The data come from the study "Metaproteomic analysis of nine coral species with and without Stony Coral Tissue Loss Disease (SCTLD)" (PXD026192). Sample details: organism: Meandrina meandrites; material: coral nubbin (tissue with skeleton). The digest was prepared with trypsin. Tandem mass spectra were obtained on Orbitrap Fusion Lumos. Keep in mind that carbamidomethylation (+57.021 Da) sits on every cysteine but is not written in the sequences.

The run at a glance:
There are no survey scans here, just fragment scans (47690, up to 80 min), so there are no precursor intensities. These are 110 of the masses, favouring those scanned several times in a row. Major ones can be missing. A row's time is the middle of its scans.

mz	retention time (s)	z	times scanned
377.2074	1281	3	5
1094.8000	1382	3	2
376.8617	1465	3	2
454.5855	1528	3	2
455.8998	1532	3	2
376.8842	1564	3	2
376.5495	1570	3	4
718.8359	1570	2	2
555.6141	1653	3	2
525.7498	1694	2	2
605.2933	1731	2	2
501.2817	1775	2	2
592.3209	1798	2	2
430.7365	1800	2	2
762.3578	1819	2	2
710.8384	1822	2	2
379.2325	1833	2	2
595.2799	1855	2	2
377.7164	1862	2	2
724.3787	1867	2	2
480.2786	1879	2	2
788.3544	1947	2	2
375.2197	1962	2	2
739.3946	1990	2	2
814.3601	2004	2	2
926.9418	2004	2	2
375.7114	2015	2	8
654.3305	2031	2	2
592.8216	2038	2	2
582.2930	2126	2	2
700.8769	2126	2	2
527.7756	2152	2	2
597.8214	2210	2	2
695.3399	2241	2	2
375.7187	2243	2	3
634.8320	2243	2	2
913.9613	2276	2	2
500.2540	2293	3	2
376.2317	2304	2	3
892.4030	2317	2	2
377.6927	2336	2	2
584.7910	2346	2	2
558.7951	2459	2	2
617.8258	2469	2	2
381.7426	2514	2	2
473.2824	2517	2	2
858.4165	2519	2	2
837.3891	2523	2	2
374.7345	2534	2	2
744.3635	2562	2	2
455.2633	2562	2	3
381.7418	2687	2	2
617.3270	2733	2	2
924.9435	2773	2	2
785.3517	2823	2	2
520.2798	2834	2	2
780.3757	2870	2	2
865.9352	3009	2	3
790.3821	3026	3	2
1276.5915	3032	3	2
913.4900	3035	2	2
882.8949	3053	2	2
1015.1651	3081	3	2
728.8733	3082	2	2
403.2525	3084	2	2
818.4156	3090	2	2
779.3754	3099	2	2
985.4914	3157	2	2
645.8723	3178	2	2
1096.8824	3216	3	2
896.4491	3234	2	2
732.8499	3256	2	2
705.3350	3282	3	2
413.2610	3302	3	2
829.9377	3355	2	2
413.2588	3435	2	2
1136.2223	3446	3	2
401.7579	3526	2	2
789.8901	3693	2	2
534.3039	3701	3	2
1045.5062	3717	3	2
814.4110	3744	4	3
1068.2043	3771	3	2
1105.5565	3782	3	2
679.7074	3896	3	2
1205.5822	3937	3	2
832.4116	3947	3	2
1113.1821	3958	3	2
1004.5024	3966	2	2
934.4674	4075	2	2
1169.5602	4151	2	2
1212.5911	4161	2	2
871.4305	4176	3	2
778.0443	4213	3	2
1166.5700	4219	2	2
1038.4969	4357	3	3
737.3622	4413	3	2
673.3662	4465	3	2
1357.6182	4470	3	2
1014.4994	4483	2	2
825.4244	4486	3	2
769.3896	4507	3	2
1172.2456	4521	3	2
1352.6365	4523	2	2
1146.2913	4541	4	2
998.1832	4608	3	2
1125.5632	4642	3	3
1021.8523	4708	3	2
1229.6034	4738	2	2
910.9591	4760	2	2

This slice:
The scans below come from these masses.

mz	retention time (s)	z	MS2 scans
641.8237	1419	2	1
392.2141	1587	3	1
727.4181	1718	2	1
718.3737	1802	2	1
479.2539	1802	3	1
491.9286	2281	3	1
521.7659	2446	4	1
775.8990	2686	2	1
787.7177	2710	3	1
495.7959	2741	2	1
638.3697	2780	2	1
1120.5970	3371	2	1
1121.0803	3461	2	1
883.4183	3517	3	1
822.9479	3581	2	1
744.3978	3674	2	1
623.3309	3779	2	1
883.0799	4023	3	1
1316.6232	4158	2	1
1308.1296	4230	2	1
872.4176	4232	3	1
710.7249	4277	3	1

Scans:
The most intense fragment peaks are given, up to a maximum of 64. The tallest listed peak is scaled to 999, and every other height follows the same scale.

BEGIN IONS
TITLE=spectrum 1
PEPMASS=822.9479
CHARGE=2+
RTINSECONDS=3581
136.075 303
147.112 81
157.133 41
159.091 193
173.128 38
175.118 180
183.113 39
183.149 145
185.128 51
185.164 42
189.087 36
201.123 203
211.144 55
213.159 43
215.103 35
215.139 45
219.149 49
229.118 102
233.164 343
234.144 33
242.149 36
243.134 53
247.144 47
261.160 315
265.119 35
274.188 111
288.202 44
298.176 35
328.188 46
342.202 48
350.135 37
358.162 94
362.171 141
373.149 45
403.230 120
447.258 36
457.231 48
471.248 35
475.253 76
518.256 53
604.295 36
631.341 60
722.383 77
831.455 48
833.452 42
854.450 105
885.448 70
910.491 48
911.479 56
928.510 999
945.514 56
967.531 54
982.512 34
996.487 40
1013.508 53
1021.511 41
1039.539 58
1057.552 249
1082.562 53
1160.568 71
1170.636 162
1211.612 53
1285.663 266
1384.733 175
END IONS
Putative IDs:
  IFVDLEPTVVDEIR: confident
Peak identities: int(TV-CO) 173.128, y1+ 175.118, int(TV-H2O) 183.113, int(TV) 201.123, int(VD) 215.103, int(LE-CO) 215.139, int(FV-CO) 219.149, int(DL) 229.118, a2+ 233.164, int(LE) 243.134, int(FV) 247.144, b2+ 261.160, y2+ 288.202, int(PTV) 298.176, int(VDL) 328.188, int(DLE) 358.162, int(FVD) 362.171, a4+ 447.258, int(VDLE) 457.231, b4+ 475.253, y5+ 631.341, y7+ 831.455, y8-H2O+ 910.491, y8-NH3+ 911.479, y8+ 928.510, y9-H2O+ 1039.539, y9+ 1057.552, y10+ 1170.636, y11+ 1285.663, y12+ 1384.733

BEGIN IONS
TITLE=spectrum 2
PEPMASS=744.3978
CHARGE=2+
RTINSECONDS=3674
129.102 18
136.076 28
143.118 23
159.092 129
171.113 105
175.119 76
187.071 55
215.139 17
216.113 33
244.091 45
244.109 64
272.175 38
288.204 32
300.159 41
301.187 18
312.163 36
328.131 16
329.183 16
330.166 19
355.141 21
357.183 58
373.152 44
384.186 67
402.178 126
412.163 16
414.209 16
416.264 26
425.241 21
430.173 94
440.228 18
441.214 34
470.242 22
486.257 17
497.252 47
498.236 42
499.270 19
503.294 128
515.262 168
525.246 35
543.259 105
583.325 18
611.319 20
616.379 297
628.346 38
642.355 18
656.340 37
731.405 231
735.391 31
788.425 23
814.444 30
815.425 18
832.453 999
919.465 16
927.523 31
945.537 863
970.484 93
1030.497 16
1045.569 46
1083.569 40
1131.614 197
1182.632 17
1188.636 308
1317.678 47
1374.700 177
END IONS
Putative IDs:
  IGEGWITDLSQLR: confident
Peak identities: a2+ 143.118, imm W 159.092, b2+ 171.113, y1+ 175.119, int(GE) 187.071, int(IT) 215.139, int(GW-CO) 216.113, int(GEG) 244.091, int(GW) 244.109, y2+ 288.204, b3+ 300.159, int(LSQ) 329.183, int(ITD) 330.166, int(EGW-H2O) 355.141, int(EGW) 373.152, y3+ 416.264, int(GEGW) 430.173, y4+ 503.294, a5+ 515.262, b5-H2O+ 525.246, b5+ 543.259, y5+ 616.379, a6+ 628.346, b6+ 656.340, y6+ 731.405, prec-H2O++ 735.391, y7-H2O+ 814.444, y7-NH3+ 815.425, y7+ 832.453, y8-H2O+ 927.523, y8+ 945.537, y9+ 1131.614, y10+ 1188.636, y11+ 1317.678, y12+ 1374.700

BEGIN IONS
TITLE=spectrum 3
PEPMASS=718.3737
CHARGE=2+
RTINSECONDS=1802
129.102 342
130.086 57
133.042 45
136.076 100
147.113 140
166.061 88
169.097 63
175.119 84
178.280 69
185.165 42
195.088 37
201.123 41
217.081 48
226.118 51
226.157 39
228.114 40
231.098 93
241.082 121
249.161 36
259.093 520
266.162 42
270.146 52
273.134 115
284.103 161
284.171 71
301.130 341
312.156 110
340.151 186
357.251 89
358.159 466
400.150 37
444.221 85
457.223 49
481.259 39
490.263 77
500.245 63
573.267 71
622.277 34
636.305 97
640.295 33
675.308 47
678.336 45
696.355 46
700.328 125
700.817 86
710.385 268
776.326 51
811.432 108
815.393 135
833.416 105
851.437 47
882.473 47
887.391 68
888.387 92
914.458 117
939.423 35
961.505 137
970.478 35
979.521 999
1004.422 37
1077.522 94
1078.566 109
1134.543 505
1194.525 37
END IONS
Putative IDs:
  EEVVPATPISEHK: confident
Peak identities: y1-H2O+ 129.102, y1-NH3+ 130.086, y1+ 147.113, int(PA) 169.097, int(IS) 201.123, int(SE) 217.081, a2+ 231.098, b2-H2O+ 241.082, b2+ 259.093, y2-H2O+ 266.162, int(PAT) 270.146, y2+ 284.171, b3-H2O+ 340.151, b3+ 358.159, b4+ 457.223, y9-H2O++ 481.259, y9++ 490.263, y4+ 500.245, b12-H2O++ 636.305, y6+ 710.385, y7+ 811.432, y8+ 882.473, y9-H2O+ 961.505, y9+ 979.521

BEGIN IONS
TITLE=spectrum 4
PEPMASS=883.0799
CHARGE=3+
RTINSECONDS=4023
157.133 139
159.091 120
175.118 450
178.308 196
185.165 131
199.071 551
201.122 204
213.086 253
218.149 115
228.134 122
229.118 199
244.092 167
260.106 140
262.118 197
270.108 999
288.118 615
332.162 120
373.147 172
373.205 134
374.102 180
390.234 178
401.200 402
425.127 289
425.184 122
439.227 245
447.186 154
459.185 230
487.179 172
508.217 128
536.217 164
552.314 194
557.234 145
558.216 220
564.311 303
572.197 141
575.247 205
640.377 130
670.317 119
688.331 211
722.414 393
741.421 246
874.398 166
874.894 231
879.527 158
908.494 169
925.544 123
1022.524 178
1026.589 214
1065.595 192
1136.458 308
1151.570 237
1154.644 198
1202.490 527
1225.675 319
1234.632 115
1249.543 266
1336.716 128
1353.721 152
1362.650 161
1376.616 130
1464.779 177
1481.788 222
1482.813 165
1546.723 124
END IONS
Putative IDs:
  QDM[Oxidation]IAIPDFSSGAM[Oxidation]ENWGLITYR: confident
Peak identities: imm W 159.091, y1+ 175.118, b2+ 244.092, int(M[Oxidation]IA) 332.162, b3-NH3+ 374.102, y3+ 439.227, int(DM[Oxidation]IA) 447.186, b4-NH3+ 487.179, y4+ 552.314, b5-H2O+ 557.234, b5-NH3+ 558.216, b5+ 575.247, b6-H2O+ 670.317, b6+ 688.331, y6+ 722.414, y15++ 874.398, y15++ 13C 874.894, y7+ 908.494, y8+ 1022.524, y9+ 1151.570

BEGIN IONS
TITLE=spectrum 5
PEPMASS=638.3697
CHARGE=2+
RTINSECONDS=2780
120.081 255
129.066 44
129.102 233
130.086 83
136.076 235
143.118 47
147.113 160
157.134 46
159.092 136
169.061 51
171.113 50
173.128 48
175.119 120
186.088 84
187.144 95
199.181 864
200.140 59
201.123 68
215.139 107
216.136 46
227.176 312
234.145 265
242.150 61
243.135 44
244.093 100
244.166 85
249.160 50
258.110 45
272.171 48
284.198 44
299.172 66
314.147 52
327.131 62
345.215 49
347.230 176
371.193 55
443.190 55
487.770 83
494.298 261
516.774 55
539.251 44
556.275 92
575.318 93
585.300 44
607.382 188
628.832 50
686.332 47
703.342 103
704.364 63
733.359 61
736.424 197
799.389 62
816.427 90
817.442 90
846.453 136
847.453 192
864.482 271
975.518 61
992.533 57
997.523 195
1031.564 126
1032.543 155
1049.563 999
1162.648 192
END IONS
Putative IDs:
  ILGQQELFLSK: confident
Peak identities: imm F 120.081, y1-H2O+ 129.102, y1-NH3+ 130.086, int(LG-CO) 143.118, y1+ 147.113, int(LG) 171.113, int(LS-CO) 173.128, int(GQ) 186.088, a2+ 199.181, int(LS) 201.123, int(EL-CO) 215.139, y2-H2O+ 216.136, b2+ 227.176, y2+ 234.145, int(EL) 243.135, int(QE) 258.110, b3+ 284.198, int(LGQ) 299.172, int(GQQ) 314.147, y3+ 347.230, int(QEL) 371.193, int(GQQE) 443.190, y8-H2O++ 487.770, y4+ 494.298, y9-NH3++ 516.774, y5+ 607.382, y6+ 736.424, y7-NH3+ 847.453, y7+ 864.482, y8-NH3+ 975.518, y8+ 992.533, y9-NH3+ 1032.543, y9+ 1049.563, y10+ 1162.648

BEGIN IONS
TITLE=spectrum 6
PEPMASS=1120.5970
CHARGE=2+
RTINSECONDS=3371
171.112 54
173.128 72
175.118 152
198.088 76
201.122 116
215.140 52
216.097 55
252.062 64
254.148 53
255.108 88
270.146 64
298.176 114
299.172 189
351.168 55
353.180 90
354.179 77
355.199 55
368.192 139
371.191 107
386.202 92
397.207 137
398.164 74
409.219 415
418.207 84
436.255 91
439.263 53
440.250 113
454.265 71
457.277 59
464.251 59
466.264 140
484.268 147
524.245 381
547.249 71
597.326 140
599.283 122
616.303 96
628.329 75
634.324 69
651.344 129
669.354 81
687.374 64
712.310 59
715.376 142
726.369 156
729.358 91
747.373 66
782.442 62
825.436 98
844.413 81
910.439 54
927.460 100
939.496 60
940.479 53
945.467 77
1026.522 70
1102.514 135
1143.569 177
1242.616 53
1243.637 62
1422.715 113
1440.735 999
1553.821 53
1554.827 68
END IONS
Putative IDs:
  LGQSVTTIPTVGFNVETVSYK: confident
Peak identities: b2+ 171.112, int(PTV) 298.176, b3+ 299.172, int(PTVG) 355.199, b4-H2O+ 368.192, b4+ 386.202, y3+ 397.207, int(VGFN) 418.207, y5+ 597.326, b7-H2O+ 669.354, b7+ 687.374, y6+ 726.369, b8-H2O+ 782.442, y7+ 825.436, y19-H2O++ 1026.522, y10+ 1143.569, y13-H2O+ 1422.715, y13+ 1440.735, y14+ 1553.821, y14+ 13C 1554.827

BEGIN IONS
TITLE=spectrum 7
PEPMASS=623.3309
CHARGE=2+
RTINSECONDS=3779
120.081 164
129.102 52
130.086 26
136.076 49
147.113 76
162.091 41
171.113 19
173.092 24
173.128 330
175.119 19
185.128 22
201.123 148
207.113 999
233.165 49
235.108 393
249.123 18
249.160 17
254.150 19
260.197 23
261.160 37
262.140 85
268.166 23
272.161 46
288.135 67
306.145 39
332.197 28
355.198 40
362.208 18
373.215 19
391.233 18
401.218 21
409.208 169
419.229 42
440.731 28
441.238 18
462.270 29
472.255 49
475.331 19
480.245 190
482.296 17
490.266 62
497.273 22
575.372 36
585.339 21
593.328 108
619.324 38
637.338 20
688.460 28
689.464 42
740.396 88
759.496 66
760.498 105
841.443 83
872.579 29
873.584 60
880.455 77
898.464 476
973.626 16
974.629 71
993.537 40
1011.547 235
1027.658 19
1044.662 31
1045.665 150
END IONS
Putative IDs:
  SFIGTFLAFDK: confident
Peak identities: imm F 120.081, y1-H2O+ 129.102, y1-NH3+ 130.086, y1+ 147.113, int(IG) 171.113, int(LA) 185.128, a2+ 207.113, int(FI-CO) 233.165, b2+ 235.108, int(TF) 249.123, int(FI) 261.160, y2+ 262.140, int(GTF-H2O) 288.135, int(GTF) 306.145, int(FLA) 332.197, int(TFL) 362.208, y3+ 409.208, int(FIGT) 419.229, y8-H2O++ 440.731, y4+ 480.245, y9-H2O++ 497.273, y5+ 593.328, y6+ 740.396, y7+ 841.443, y8-H2O+ 880.455, y8+ 898.464, y9-H2O+ 993.537, y9+ 1011.547
Further peaks fit a co-eluting peptide: SIATLAITTLLK/2 at m/z 622.90, with b2+ 201.123, y2+ 260.197, b3+ 272.161, y5+ 575.372, y6+ 688.460, y7+ 759.496, y8+ 872.579, y9+ 973.626, y10+ 1044.662

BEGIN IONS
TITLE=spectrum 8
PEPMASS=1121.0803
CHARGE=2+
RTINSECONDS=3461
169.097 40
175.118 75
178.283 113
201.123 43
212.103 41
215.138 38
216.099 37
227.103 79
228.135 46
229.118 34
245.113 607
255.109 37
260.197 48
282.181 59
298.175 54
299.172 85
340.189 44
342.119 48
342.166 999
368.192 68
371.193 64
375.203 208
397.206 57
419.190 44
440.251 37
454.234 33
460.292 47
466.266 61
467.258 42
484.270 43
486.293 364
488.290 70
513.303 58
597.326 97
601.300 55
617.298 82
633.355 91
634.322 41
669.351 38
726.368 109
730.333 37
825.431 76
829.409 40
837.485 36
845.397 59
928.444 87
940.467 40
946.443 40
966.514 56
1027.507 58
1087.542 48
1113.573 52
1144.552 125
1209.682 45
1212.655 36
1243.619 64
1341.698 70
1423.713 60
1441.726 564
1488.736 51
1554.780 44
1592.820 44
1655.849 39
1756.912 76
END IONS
Against scan 6, this peptide measures about 0.97 Da heavier. Recurring here: scan 6's b3+, y3+, y5+, y6+ and y7+. Moved by the same mass: that scan's y10+ to 1144.552, y13+ to 1441.726, y14+ to 1554.780.
Putative IDs:
  LGQSVTTIPTVGFN[Deamidated]VETVSYK: probable
Peak identities: int(PTV) 298.175, b3+ 299.172, b4-H2O+ 368.192, y3+ 397.206, int(VGFN[Deamidated]) 419.190, b5-H2O+ 467.258, y5+ 597.326, b7-H2O+ 669.351, y6+ 726.368, y7+ 825.431, y8+ 940.467, y19-NH3++ 1027.507, y9+ 1087.542, y10+ 1144.552, y11+ 1243.619, y13-H2O+ 1423.713, y13+ 1441.726, y14+ 1554.780, y15+ 1655.849, y16+ 1756.912

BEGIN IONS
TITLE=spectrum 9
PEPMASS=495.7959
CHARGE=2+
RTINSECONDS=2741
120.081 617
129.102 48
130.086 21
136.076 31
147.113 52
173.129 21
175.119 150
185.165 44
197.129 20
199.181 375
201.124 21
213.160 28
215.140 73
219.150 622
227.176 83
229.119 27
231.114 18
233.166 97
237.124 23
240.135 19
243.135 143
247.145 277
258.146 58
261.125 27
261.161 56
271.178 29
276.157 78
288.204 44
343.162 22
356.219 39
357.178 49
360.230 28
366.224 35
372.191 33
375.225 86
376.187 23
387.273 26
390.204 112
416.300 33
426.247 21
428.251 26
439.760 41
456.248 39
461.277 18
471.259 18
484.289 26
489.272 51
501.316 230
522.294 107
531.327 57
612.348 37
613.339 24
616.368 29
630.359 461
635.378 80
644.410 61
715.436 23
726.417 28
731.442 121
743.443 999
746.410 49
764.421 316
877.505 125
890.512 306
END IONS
Putative IDs:
  VFLENVIR as its M+1 isotope: probable
Peak identities: imm F 120.081, y1+ 175.119, int(VI-CO) 185.165, int(VI) 213.160, int(LE-CO) 215.140, a2+ 219.150, int(FL-CO) 233.166, int(LE) 243.135, b2+ 247.145, int(FL) 261.161, y2-NH3+ 271.178, y2+ 288.204, int(ENV) 343.162, int(LEN) 357.178, b3+ 360.230, int(FLE-H2O) 372.191, y3+ 387.273, int(FLE) 390.204, int(LENV) 456.248, a4+ 461.277, b4-H2O+ 471.259, y4-NH3+ 484.289, b4+ 489.272, y4+ 501.316, y5-H2O+ 612.348, y5+ 630.359, y6-NH3+ 726.417, y6+ 743.443, y7+ 890.512

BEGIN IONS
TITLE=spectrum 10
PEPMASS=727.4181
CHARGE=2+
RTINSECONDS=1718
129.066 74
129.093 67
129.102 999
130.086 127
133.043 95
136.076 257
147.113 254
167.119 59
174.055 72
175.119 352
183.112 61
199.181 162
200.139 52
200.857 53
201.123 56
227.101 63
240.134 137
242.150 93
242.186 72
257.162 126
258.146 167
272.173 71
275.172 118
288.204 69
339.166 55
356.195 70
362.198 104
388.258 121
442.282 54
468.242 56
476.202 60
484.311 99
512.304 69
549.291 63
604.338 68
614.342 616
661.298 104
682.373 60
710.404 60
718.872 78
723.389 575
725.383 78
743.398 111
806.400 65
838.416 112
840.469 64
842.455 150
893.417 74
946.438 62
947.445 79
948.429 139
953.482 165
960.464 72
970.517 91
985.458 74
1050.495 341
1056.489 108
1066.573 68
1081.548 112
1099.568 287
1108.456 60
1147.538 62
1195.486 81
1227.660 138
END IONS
Putative IDs:
  ILKEQVEPEIQK: confident
Peak identities: y1-H2O+ 129.102, y1-NH3+ 130.086, y1+ 147.113, a2+ 199.181, y2-H2O+ 257.162, y2-NH3+ 258.146, y2+ 275.172, y3+ 388.258, int(PEIQ) 468.242, b4+ 484.311, y5+ 614.342, y6-H2O+ 725.383, y6+ 743.398, b7+ 840.469, y7+ 842.455, y8-NH3+ 953.482, y8+ 970.517, b9+ 1066.573, y9-H2O+ 1081.548, y9+ 1099.568, y10+ 1227.660

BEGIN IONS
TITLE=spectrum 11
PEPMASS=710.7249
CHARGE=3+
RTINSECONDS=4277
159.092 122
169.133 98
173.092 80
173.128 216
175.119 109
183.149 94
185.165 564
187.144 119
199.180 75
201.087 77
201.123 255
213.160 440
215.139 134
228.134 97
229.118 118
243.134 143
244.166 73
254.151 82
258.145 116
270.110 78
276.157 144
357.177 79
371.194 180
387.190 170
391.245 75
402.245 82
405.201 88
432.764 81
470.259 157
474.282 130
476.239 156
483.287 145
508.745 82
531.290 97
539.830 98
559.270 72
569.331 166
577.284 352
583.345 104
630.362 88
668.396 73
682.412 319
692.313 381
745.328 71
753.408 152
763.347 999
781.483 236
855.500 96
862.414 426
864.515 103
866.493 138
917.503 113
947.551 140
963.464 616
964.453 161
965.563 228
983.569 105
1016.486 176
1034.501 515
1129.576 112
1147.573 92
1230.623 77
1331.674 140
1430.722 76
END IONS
Putative IDs:
  LVLEQVVTTIATVADTAEEK: confident
Peak identities: int(AT) 173.092, int(VT-CO) 173.128, a2+ 185.165, int(TI-CO) 187.144, int(AE) 201.087, int(VT) 201.123, b2+ 213.160, int(TI) 215.139, int(QV) 228.134, int(LE) 243.134, y2-H2O+ 258.145, y2+ 276.157, int(EQV) 357.177, int(LEQ) 371.194, y3-H2O+ 387.190, y3+ 405.201, int(VLEQ) 470.259, y4+ 476.239, y10-H2O++ 508.745, y5-H2O+ 559.270, y5+ 577.284, b5+ 583.345, b6+ 682.412, y6+ 692.313, y7-H2O+ 745.328, y7+ 763.347, b7+ 781.483, y8+ 862.414, b8-H2O+ 864.515, y9+ 963.464, b9-H2O+ 965.563, b9+ 983.569, y10-H2O+ 1016.486, y10+ 1034.501, y11-H2O+ 1129.576, y11+ 1147.573, y12-H2O+ 1230.623, y13-H2O+ 1331.674, y14-H2O+ 1430.722

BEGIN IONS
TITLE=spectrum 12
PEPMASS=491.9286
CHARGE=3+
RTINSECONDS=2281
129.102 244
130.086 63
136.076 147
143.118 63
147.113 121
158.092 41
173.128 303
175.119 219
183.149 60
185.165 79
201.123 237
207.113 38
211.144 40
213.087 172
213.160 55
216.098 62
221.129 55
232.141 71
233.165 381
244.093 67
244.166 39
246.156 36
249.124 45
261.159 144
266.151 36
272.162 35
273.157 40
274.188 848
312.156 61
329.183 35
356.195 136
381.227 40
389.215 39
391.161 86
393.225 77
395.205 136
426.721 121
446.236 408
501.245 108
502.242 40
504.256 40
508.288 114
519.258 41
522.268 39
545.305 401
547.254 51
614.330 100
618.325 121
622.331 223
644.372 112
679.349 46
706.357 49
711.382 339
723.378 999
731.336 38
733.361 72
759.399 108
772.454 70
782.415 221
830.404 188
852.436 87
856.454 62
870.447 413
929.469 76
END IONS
Putative IDs: no peptide assigned

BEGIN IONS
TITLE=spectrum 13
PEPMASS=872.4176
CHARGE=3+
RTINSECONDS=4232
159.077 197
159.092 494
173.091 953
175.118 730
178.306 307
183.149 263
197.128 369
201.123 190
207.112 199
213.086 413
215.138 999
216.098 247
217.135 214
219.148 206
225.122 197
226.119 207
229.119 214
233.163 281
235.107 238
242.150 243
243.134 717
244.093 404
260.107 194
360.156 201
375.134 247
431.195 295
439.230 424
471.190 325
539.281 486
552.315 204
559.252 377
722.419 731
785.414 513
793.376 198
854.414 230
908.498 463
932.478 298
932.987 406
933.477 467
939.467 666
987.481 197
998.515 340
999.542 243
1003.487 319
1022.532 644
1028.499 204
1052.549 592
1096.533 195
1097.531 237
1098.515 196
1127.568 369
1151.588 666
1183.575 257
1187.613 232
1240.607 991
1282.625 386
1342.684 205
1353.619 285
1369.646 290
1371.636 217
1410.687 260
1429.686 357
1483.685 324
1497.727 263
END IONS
Relative to scan 4, this peptide measures about 31.99 Da lighter. Recurring here: that scan's b2+, y1+, y3+, y4+, y6+, y7+, y8+ and y9+.
Putative IDs:
  QDMIAIPDFSSGAMENWGLITYR: confident
Peak identities: imm W 159.092, y1+ 175.118, a2+ 216.098, b2+ 244.093, int(GAM) 260.107, int(DMI) 360.156, b3+ 375.134, int(DMIA) 431.195, y3+ 439.230, b4-NH3+ 471.190, y4+ 552.315, b5+ 559.252, y6+ 722.419, y7+ 908.498, y8+ 1022.532, y9+ 1151.588, y10+ 1282.625, y12+ 1410.687, y13+ 1497.727

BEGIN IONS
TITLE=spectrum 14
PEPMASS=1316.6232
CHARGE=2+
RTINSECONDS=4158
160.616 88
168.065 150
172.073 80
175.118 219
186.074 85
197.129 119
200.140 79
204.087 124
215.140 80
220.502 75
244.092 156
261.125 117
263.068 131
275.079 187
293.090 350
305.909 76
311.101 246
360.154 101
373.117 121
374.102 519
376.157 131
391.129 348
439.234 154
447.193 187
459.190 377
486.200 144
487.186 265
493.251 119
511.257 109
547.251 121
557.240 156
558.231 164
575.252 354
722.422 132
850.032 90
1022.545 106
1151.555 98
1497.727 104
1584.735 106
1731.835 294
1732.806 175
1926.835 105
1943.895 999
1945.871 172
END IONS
Putative IDs:
  QDM[Oxidation]IAIPDFSSGAMENWGLITYR as its M+1 isotope: confident
Peak identities: y1+ 175.118, int(IT-H2O) 197.129, int(IT) 215.140, b2+ 244.092, int(DM[Oxidation]) 263.068, int(PDF) 360.154, b3-H2O+ 373.117, b3-NH3+ 374.102, int(DM[Oxidation]I) 376.157, b3+ 391.129, y3+ 439.234, int(DM[Oxidation]IA) 447.193, b4-H2O+ 486.200, b4-NH3+ 487.186, b5-H2O+ 557.240, b5-NH3+ 558.231, b5+ 575.252, y6+ 722.422, y8+ 1022.545, y13+ 1497.727, y14+ 1584.735, y15+ 1731.835, y17-NH3+ 1926.835, y17+ 1943.895

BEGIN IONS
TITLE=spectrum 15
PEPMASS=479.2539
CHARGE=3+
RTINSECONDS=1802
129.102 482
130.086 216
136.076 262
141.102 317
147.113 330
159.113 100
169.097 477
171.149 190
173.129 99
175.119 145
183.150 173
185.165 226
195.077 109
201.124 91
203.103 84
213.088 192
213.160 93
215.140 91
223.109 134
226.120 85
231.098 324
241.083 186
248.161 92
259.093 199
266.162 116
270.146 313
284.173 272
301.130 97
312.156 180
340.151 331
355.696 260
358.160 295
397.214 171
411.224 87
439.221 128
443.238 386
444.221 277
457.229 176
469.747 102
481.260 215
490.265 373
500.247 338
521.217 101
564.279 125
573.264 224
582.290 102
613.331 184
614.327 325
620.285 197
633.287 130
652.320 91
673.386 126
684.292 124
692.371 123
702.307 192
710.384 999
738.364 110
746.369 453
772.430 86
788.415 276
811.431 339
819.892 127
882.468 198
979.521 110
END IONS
Same neutral mass as scan 3, at another charge and at about the same time. Recurring here: scan 3's y1+, y2+, y4+, y6+, y7+, y8+, y9+ and y9++.
Putative IDs:
  EEVVPATPISEHK: confident
Peak identities: y1-H2O+ 129.102, y1-NH3+ 130.086, int(PA-CO) 141.102, y1+ 147.113, int(PA) 169.097, int(IS-CO) 173.129, int(IS) 201.124, a2+ 231.098, b2-H2O+ 241.083, b2+ 259.093, y2-H2O+ 266.162, int(PAT) 270.146, y2+ 284.173, b3-H2O+ 340.151, y6++ 355.696, b3+ 358.160, y7-H2O++ 397.214, b4-H2O+ 439.221, b4+ 457.229, y9-H2O++ 481.260, y9++ 490.265, y4+ 500.247, int(PISEH) 564.279, y5+ 613.331, y6-H2O+ 692.371, y6+ 710.384, y7+ 811.431, y8+ 882.468, y9+ 979.521

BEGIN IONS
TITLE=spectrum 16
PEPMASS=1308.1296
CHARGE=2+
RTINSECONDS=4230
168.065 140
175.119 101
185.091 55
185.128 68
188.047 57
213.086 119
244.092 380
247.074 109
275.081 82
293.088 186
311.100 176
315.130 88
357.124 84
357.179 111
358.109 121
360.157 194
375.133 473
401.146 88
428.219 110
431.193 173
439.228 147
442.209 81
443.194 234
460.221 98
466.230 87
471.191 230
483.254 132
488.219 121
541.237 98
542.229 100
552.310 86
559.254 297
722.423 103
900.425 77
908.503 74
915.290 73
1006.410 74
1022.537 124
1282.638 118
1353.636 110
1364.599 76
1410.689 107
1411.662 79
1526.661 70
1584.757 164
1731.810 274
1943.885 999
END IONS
Same neutral mass as scan 13, at another charge and at about the same time. Recurring here: scan 13's y1+, y3+, y4+, y6+, y7+, y8+, y10+ and y12+.
Putative IDs:
  QDMIAIPDFSSGAMENWGLITYR: probable
Peak identities: y1+ 175.119, int(PD-CO) 185.091, int(IA) 185.128, int(PD) 213.086, b2+ 244.092, int(DM) 247.074, b3-H2O+ 357.124, b3-NH3+ 358.109, int(DMI) 360.157, b3+ 375.133, int(DMIA) 431.193, y3+ 439.228, a4+ 460.221, b4-NH3+ 471.191, b4+ 488.219, b5-H2O+ 541.237, b5-NH3+ 542.229, y4+ 552.310, b5+ 559.254, y6+ 722.423, y7+ 908.503, y8+ 1022.537, y10+ 1282.638, y11+ 1353.636, y12+ 1410.689, y14+ 1584.757, y15+ 1731.810, y17+ 1943.885

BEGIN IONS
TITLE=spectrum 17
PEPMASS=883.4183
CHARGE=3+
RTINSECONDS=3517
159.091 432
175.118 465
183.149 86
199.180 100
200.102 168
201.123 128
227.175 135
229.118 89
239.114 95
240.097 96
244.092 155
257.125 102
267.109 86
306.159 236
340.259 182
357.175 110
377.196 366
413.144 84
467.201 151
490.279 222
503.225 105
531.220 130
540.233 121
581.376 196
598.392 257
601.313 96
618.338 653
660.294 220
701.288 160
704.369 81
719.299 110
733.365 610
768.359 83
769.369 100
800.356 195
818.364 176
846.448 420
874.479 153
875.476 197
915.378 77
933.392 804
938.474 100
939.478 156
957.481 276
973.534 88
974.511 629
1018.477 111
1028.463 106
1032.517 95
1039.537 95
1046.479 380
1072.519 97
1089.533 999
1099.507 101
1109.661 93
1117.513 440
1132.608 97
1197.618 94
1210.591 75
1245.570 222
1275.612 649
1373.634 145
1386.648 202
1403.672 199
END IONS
Putative IDs:
  YTEHSTVDLAQQWDQLDQLAMR: confident
Peak identities: imm W 159.091, y1+ 175.118, int(AQ) 200.102, int(TV) 201.123, int(DL) 229.118, int(EH-CO) 239.114, int(DQ) 244.092, int(QQ) 257.125, int(EH) 267.109, y2+ 306.159, int(DQL) 357.175, y3+ 377.196, b8++ 467.201, y4+ 490.279, a4+ 503.225, b4+ 531.220, y5-NH3+ 601.313, y5+ 618.338, b6-H2O+ 701.288, b6+ 719.299, y6+ 733.365, b7-H2O+ 800.356, b7+ 818.364, y7+ 846.448, b8-H2O+ 915.378, b8+ 933.392, y8-NH3+ 957.481, y8+ 974.511, a9+ 1018.477, b9-H2O+ 1028.463, b9+ 1046.479, y9+ 1089.533, b10-H2O+ 1099.507, b10+ 1117.513, b11+ 1245.570, y10+ 1275.612, b12+ 1373.634, y11-NH3+ 1386.648, y11+ 1403.672

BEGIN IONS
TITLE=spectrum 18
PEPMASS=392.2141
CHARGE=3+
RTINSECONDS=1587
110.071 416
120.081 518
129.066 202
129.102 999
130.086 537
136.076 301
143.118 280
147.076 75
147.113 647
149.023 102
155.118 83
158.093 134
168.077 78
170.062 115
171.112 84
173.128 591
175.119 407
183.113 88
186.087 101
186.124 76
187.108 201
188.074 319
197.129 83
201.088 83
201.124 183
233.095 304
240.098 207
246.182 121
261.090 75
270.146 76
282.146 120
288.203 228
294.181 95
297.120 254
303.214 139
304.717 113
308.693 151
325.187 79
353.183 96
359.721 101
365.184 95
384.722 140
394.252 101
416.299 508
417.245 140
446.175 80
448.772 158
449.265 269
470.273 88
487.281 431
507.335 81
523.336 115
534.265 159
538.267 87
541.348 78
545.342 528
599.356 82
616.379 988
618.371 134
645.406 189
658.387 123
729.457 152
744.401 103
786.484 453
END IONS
Putative IDs:
  MEQGLAELRK: confident
Peak identities: y1-H2O+ 129.102, y1-NH3+ 130.086, y1+ 147.113, a2+ 233.095, b2+ 261.090, y2+ 303.214, y5++ 308.693, y3+ 416.299, b4+ 446.175, y8-H2O++ 448.772, y8-NH3++ 449.265, int(AELR) 470.273, y4+ 545.342, y5-NH3+ 599.356, y5+ 616.379, y6+ 729.457, y7+ 786.484

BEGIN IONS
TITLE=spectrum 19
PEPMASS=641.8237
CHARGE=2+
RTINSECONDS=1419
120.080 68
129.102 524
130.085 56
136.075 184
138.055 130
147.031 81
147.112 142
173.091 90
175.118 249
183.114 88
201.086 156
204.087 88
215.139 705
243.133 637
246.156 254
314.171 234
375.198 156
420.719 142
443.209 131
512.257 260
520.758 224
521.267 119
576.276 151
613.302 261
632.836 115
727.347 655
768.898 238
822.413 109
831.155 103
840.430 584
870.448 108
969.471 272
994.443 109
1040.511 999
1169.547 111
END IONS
Putative IDs:
  LEAELNTHEAR: confident
Peak identities: int(EA-CO) 173.091, y1+ 175.118, int(EA) 201.086, a2+ 215.139, b2+ 243.133, y2+ 246.156, b3+ 314.171, y3+ 375.198, y7++ 420.719, b4+ 443.209, y4+ 512.257, y9++ 520.758, y10-H2O++ 576.276, y5+ 613.302, y6+ 727.347, y7-H2O+ 822.413, y7+ 840.430, y8+ 969.471, y9+ 1040.511, y10+ 1169.547

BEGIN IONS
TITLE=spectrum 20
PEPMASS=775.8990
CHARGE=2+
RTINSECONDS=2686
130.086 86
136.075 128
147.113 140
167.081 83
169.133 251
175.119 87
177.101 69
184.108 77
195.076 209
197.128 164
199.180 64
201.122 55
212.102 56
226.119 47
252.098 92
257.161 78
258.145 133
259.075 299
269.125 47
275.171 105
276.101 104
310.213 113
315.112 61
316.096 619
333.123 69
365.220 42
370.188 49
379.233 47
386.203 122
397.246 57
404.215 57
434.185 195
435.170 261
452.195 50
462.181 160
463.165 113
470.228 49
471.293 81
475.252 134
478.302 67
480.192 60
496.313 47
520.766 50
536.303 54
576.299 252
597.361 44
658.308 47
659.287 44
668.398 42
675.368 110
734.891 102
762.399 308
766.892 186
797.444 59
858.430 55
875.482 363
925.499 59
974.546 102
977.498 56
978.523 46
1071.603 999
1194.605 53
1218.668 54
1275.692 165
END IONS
Putative IDs:
  QMGYPVLSVTAEQK: confident
Peak identities: y1-NH3+ 130.086, imm Y 136.075, y1+ 147.113, int(PV-CO) 169.133, int(PV) 197.128, int(LS) 201.122, y2-H2O+ 257.161, y2-NH3+ 258.145, y2+ 275.171, int(PVL) 310.213, y3-H2O+ 386.203, int(PVLS) 397.246, y3+ 404.215, a4+ 452.195, b4-H2O+ 462.181, b4-NH3+ 463.165, y4+ 475.252, b4+ 480.192, int(PVLSV) 496.313, y10++ 536.303, y5+ 576.299, int(PVLSVT) 597.361, b6-H2O+ 658.308, b6-NH3+ 659.287, y6+ 675.368, y7+ 762.399, prec-H2O++ 766.892, y8+ 875.482, y9+ 974.546, y10+ 1071.603

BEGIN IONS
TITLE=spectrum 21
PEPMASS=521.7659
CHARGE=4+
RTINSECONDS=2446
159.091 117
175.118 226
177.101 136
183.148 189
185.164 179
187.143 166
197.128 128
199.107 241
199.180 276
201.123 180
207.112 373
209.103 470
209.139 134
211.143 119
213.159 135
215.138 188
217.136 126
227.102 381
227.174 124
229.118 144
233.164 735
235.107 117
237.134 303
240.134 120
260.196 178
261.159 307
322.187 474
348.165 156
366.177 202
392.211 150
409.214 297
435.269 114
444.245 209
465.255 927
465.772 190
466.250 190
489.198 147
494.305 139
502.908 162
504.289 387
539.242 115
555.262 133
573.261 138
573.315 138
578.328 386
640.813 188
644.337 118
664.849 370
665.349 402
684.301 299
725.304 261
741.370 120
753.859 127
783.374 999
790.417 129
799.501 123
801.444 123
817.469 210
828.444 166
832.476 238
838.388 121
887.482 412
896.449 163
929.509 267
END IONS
Putative IDs:
  HVEVIPEFDMPGHGHAAIK: probable
Peak identities: a2+ 209.139, b2+ 237.134, y2+ 260.196, b3-H2O+ 348.165, b3+ 366.177, y9++ 444.245, int(PEFD) 489.198, y14+++ 502.908, b5+ 578.328, y12++ 640.813, y14++ 753.859, y9+ 887.482

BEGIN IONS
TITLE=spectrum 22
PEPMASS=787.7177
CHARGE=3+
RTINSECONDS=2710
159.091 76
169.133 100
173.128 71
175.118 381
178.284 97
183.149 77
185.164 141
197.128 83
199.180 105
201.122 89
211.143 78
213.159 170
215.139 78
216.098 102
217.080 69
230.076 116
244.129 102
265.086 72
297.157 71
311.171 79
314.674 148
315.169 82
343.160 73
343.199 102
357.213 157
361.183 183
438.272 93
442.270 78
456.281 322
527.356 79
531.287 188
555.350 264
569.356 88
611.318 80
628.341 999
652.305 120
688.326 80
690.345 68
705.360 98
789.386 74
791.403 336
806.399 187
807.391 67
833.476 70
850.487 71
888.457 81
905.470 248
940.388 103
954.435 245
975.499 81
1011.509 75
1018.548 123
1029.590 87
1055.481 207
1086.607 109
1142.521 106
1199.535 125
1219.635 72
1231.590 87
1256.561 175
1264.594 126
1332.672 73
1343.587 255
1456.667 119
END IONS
Putative IDs:
  KDLYANTVLSGGSTM[Oxidation]YPGISDR: confident
Peak identities: y1+ 175.118, b2+ 244.129, int(NTV-H2O) 297.157, int(NTV) 315.169, b3+ 357.213, b6-NH3+ 688.326, b6+ 705.360, b7-NH3+ 789.386, b7+ 806.399, y7+ 807.391, b8-NH3+ 888.457, b8+ 905.470, y8+ 954.435, b9+ 1018.548, y9+ 1055.481, y10+ 1142.521, y11+ 1199.535, b12+ 1219.635, y12+ 1256.561, y13+ 1343.587, y14+ 1456.667

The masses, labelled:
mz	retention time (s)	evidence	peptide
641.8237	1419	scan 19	LEAELNTHEAR
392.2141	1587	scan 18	MEQGLAELRK
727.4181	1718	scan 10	ILKEQVEPEIQK
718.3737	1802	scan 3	EEVVPATPISEHK
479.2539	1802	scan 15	EEVVPATPISEHK
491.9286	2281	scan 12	unknown
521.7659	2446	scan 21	HVEVIPEFDMPGHGHAAIK
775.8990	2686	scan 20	QMGYPVLSVTAEQK
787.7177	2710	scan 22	KDLYANTVLSGGSTM[Oxidation]YPGISDR
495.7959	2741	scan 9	VFLENVIR as its M+1 isotope
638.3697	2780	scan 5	ILGQQELFLSK
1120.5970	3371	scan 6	LGQSVTTIPTVGFNVETVSYK
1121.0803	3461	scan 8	LGQSVTTIPTVGFN[Deamidated]VETVSYK
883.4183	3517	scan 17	YTEHSTVDLAQQWDQLDQLAMR
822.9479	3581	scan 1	IFVDLEPTVVDEIR
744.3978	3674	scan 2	IGEGWITDLSQLR
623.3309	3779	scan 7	SFIGTFLAFDK
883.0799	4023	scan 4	QDM[Oxidation]IAIPDFSSGAM[Oxidation]ENWGLITYR
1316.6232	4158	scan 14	QDM[Oxidation]IAIPDFSSGAMENWGLITYR as its M+1 isotope
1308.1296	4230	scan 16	QDMIAIPDFSSGAMENWGLITYR
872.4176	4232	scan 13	QDMIAIPDFSSGAMENWGLITYR
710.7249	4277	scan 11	LVLEQVVTTIATVADTAEEK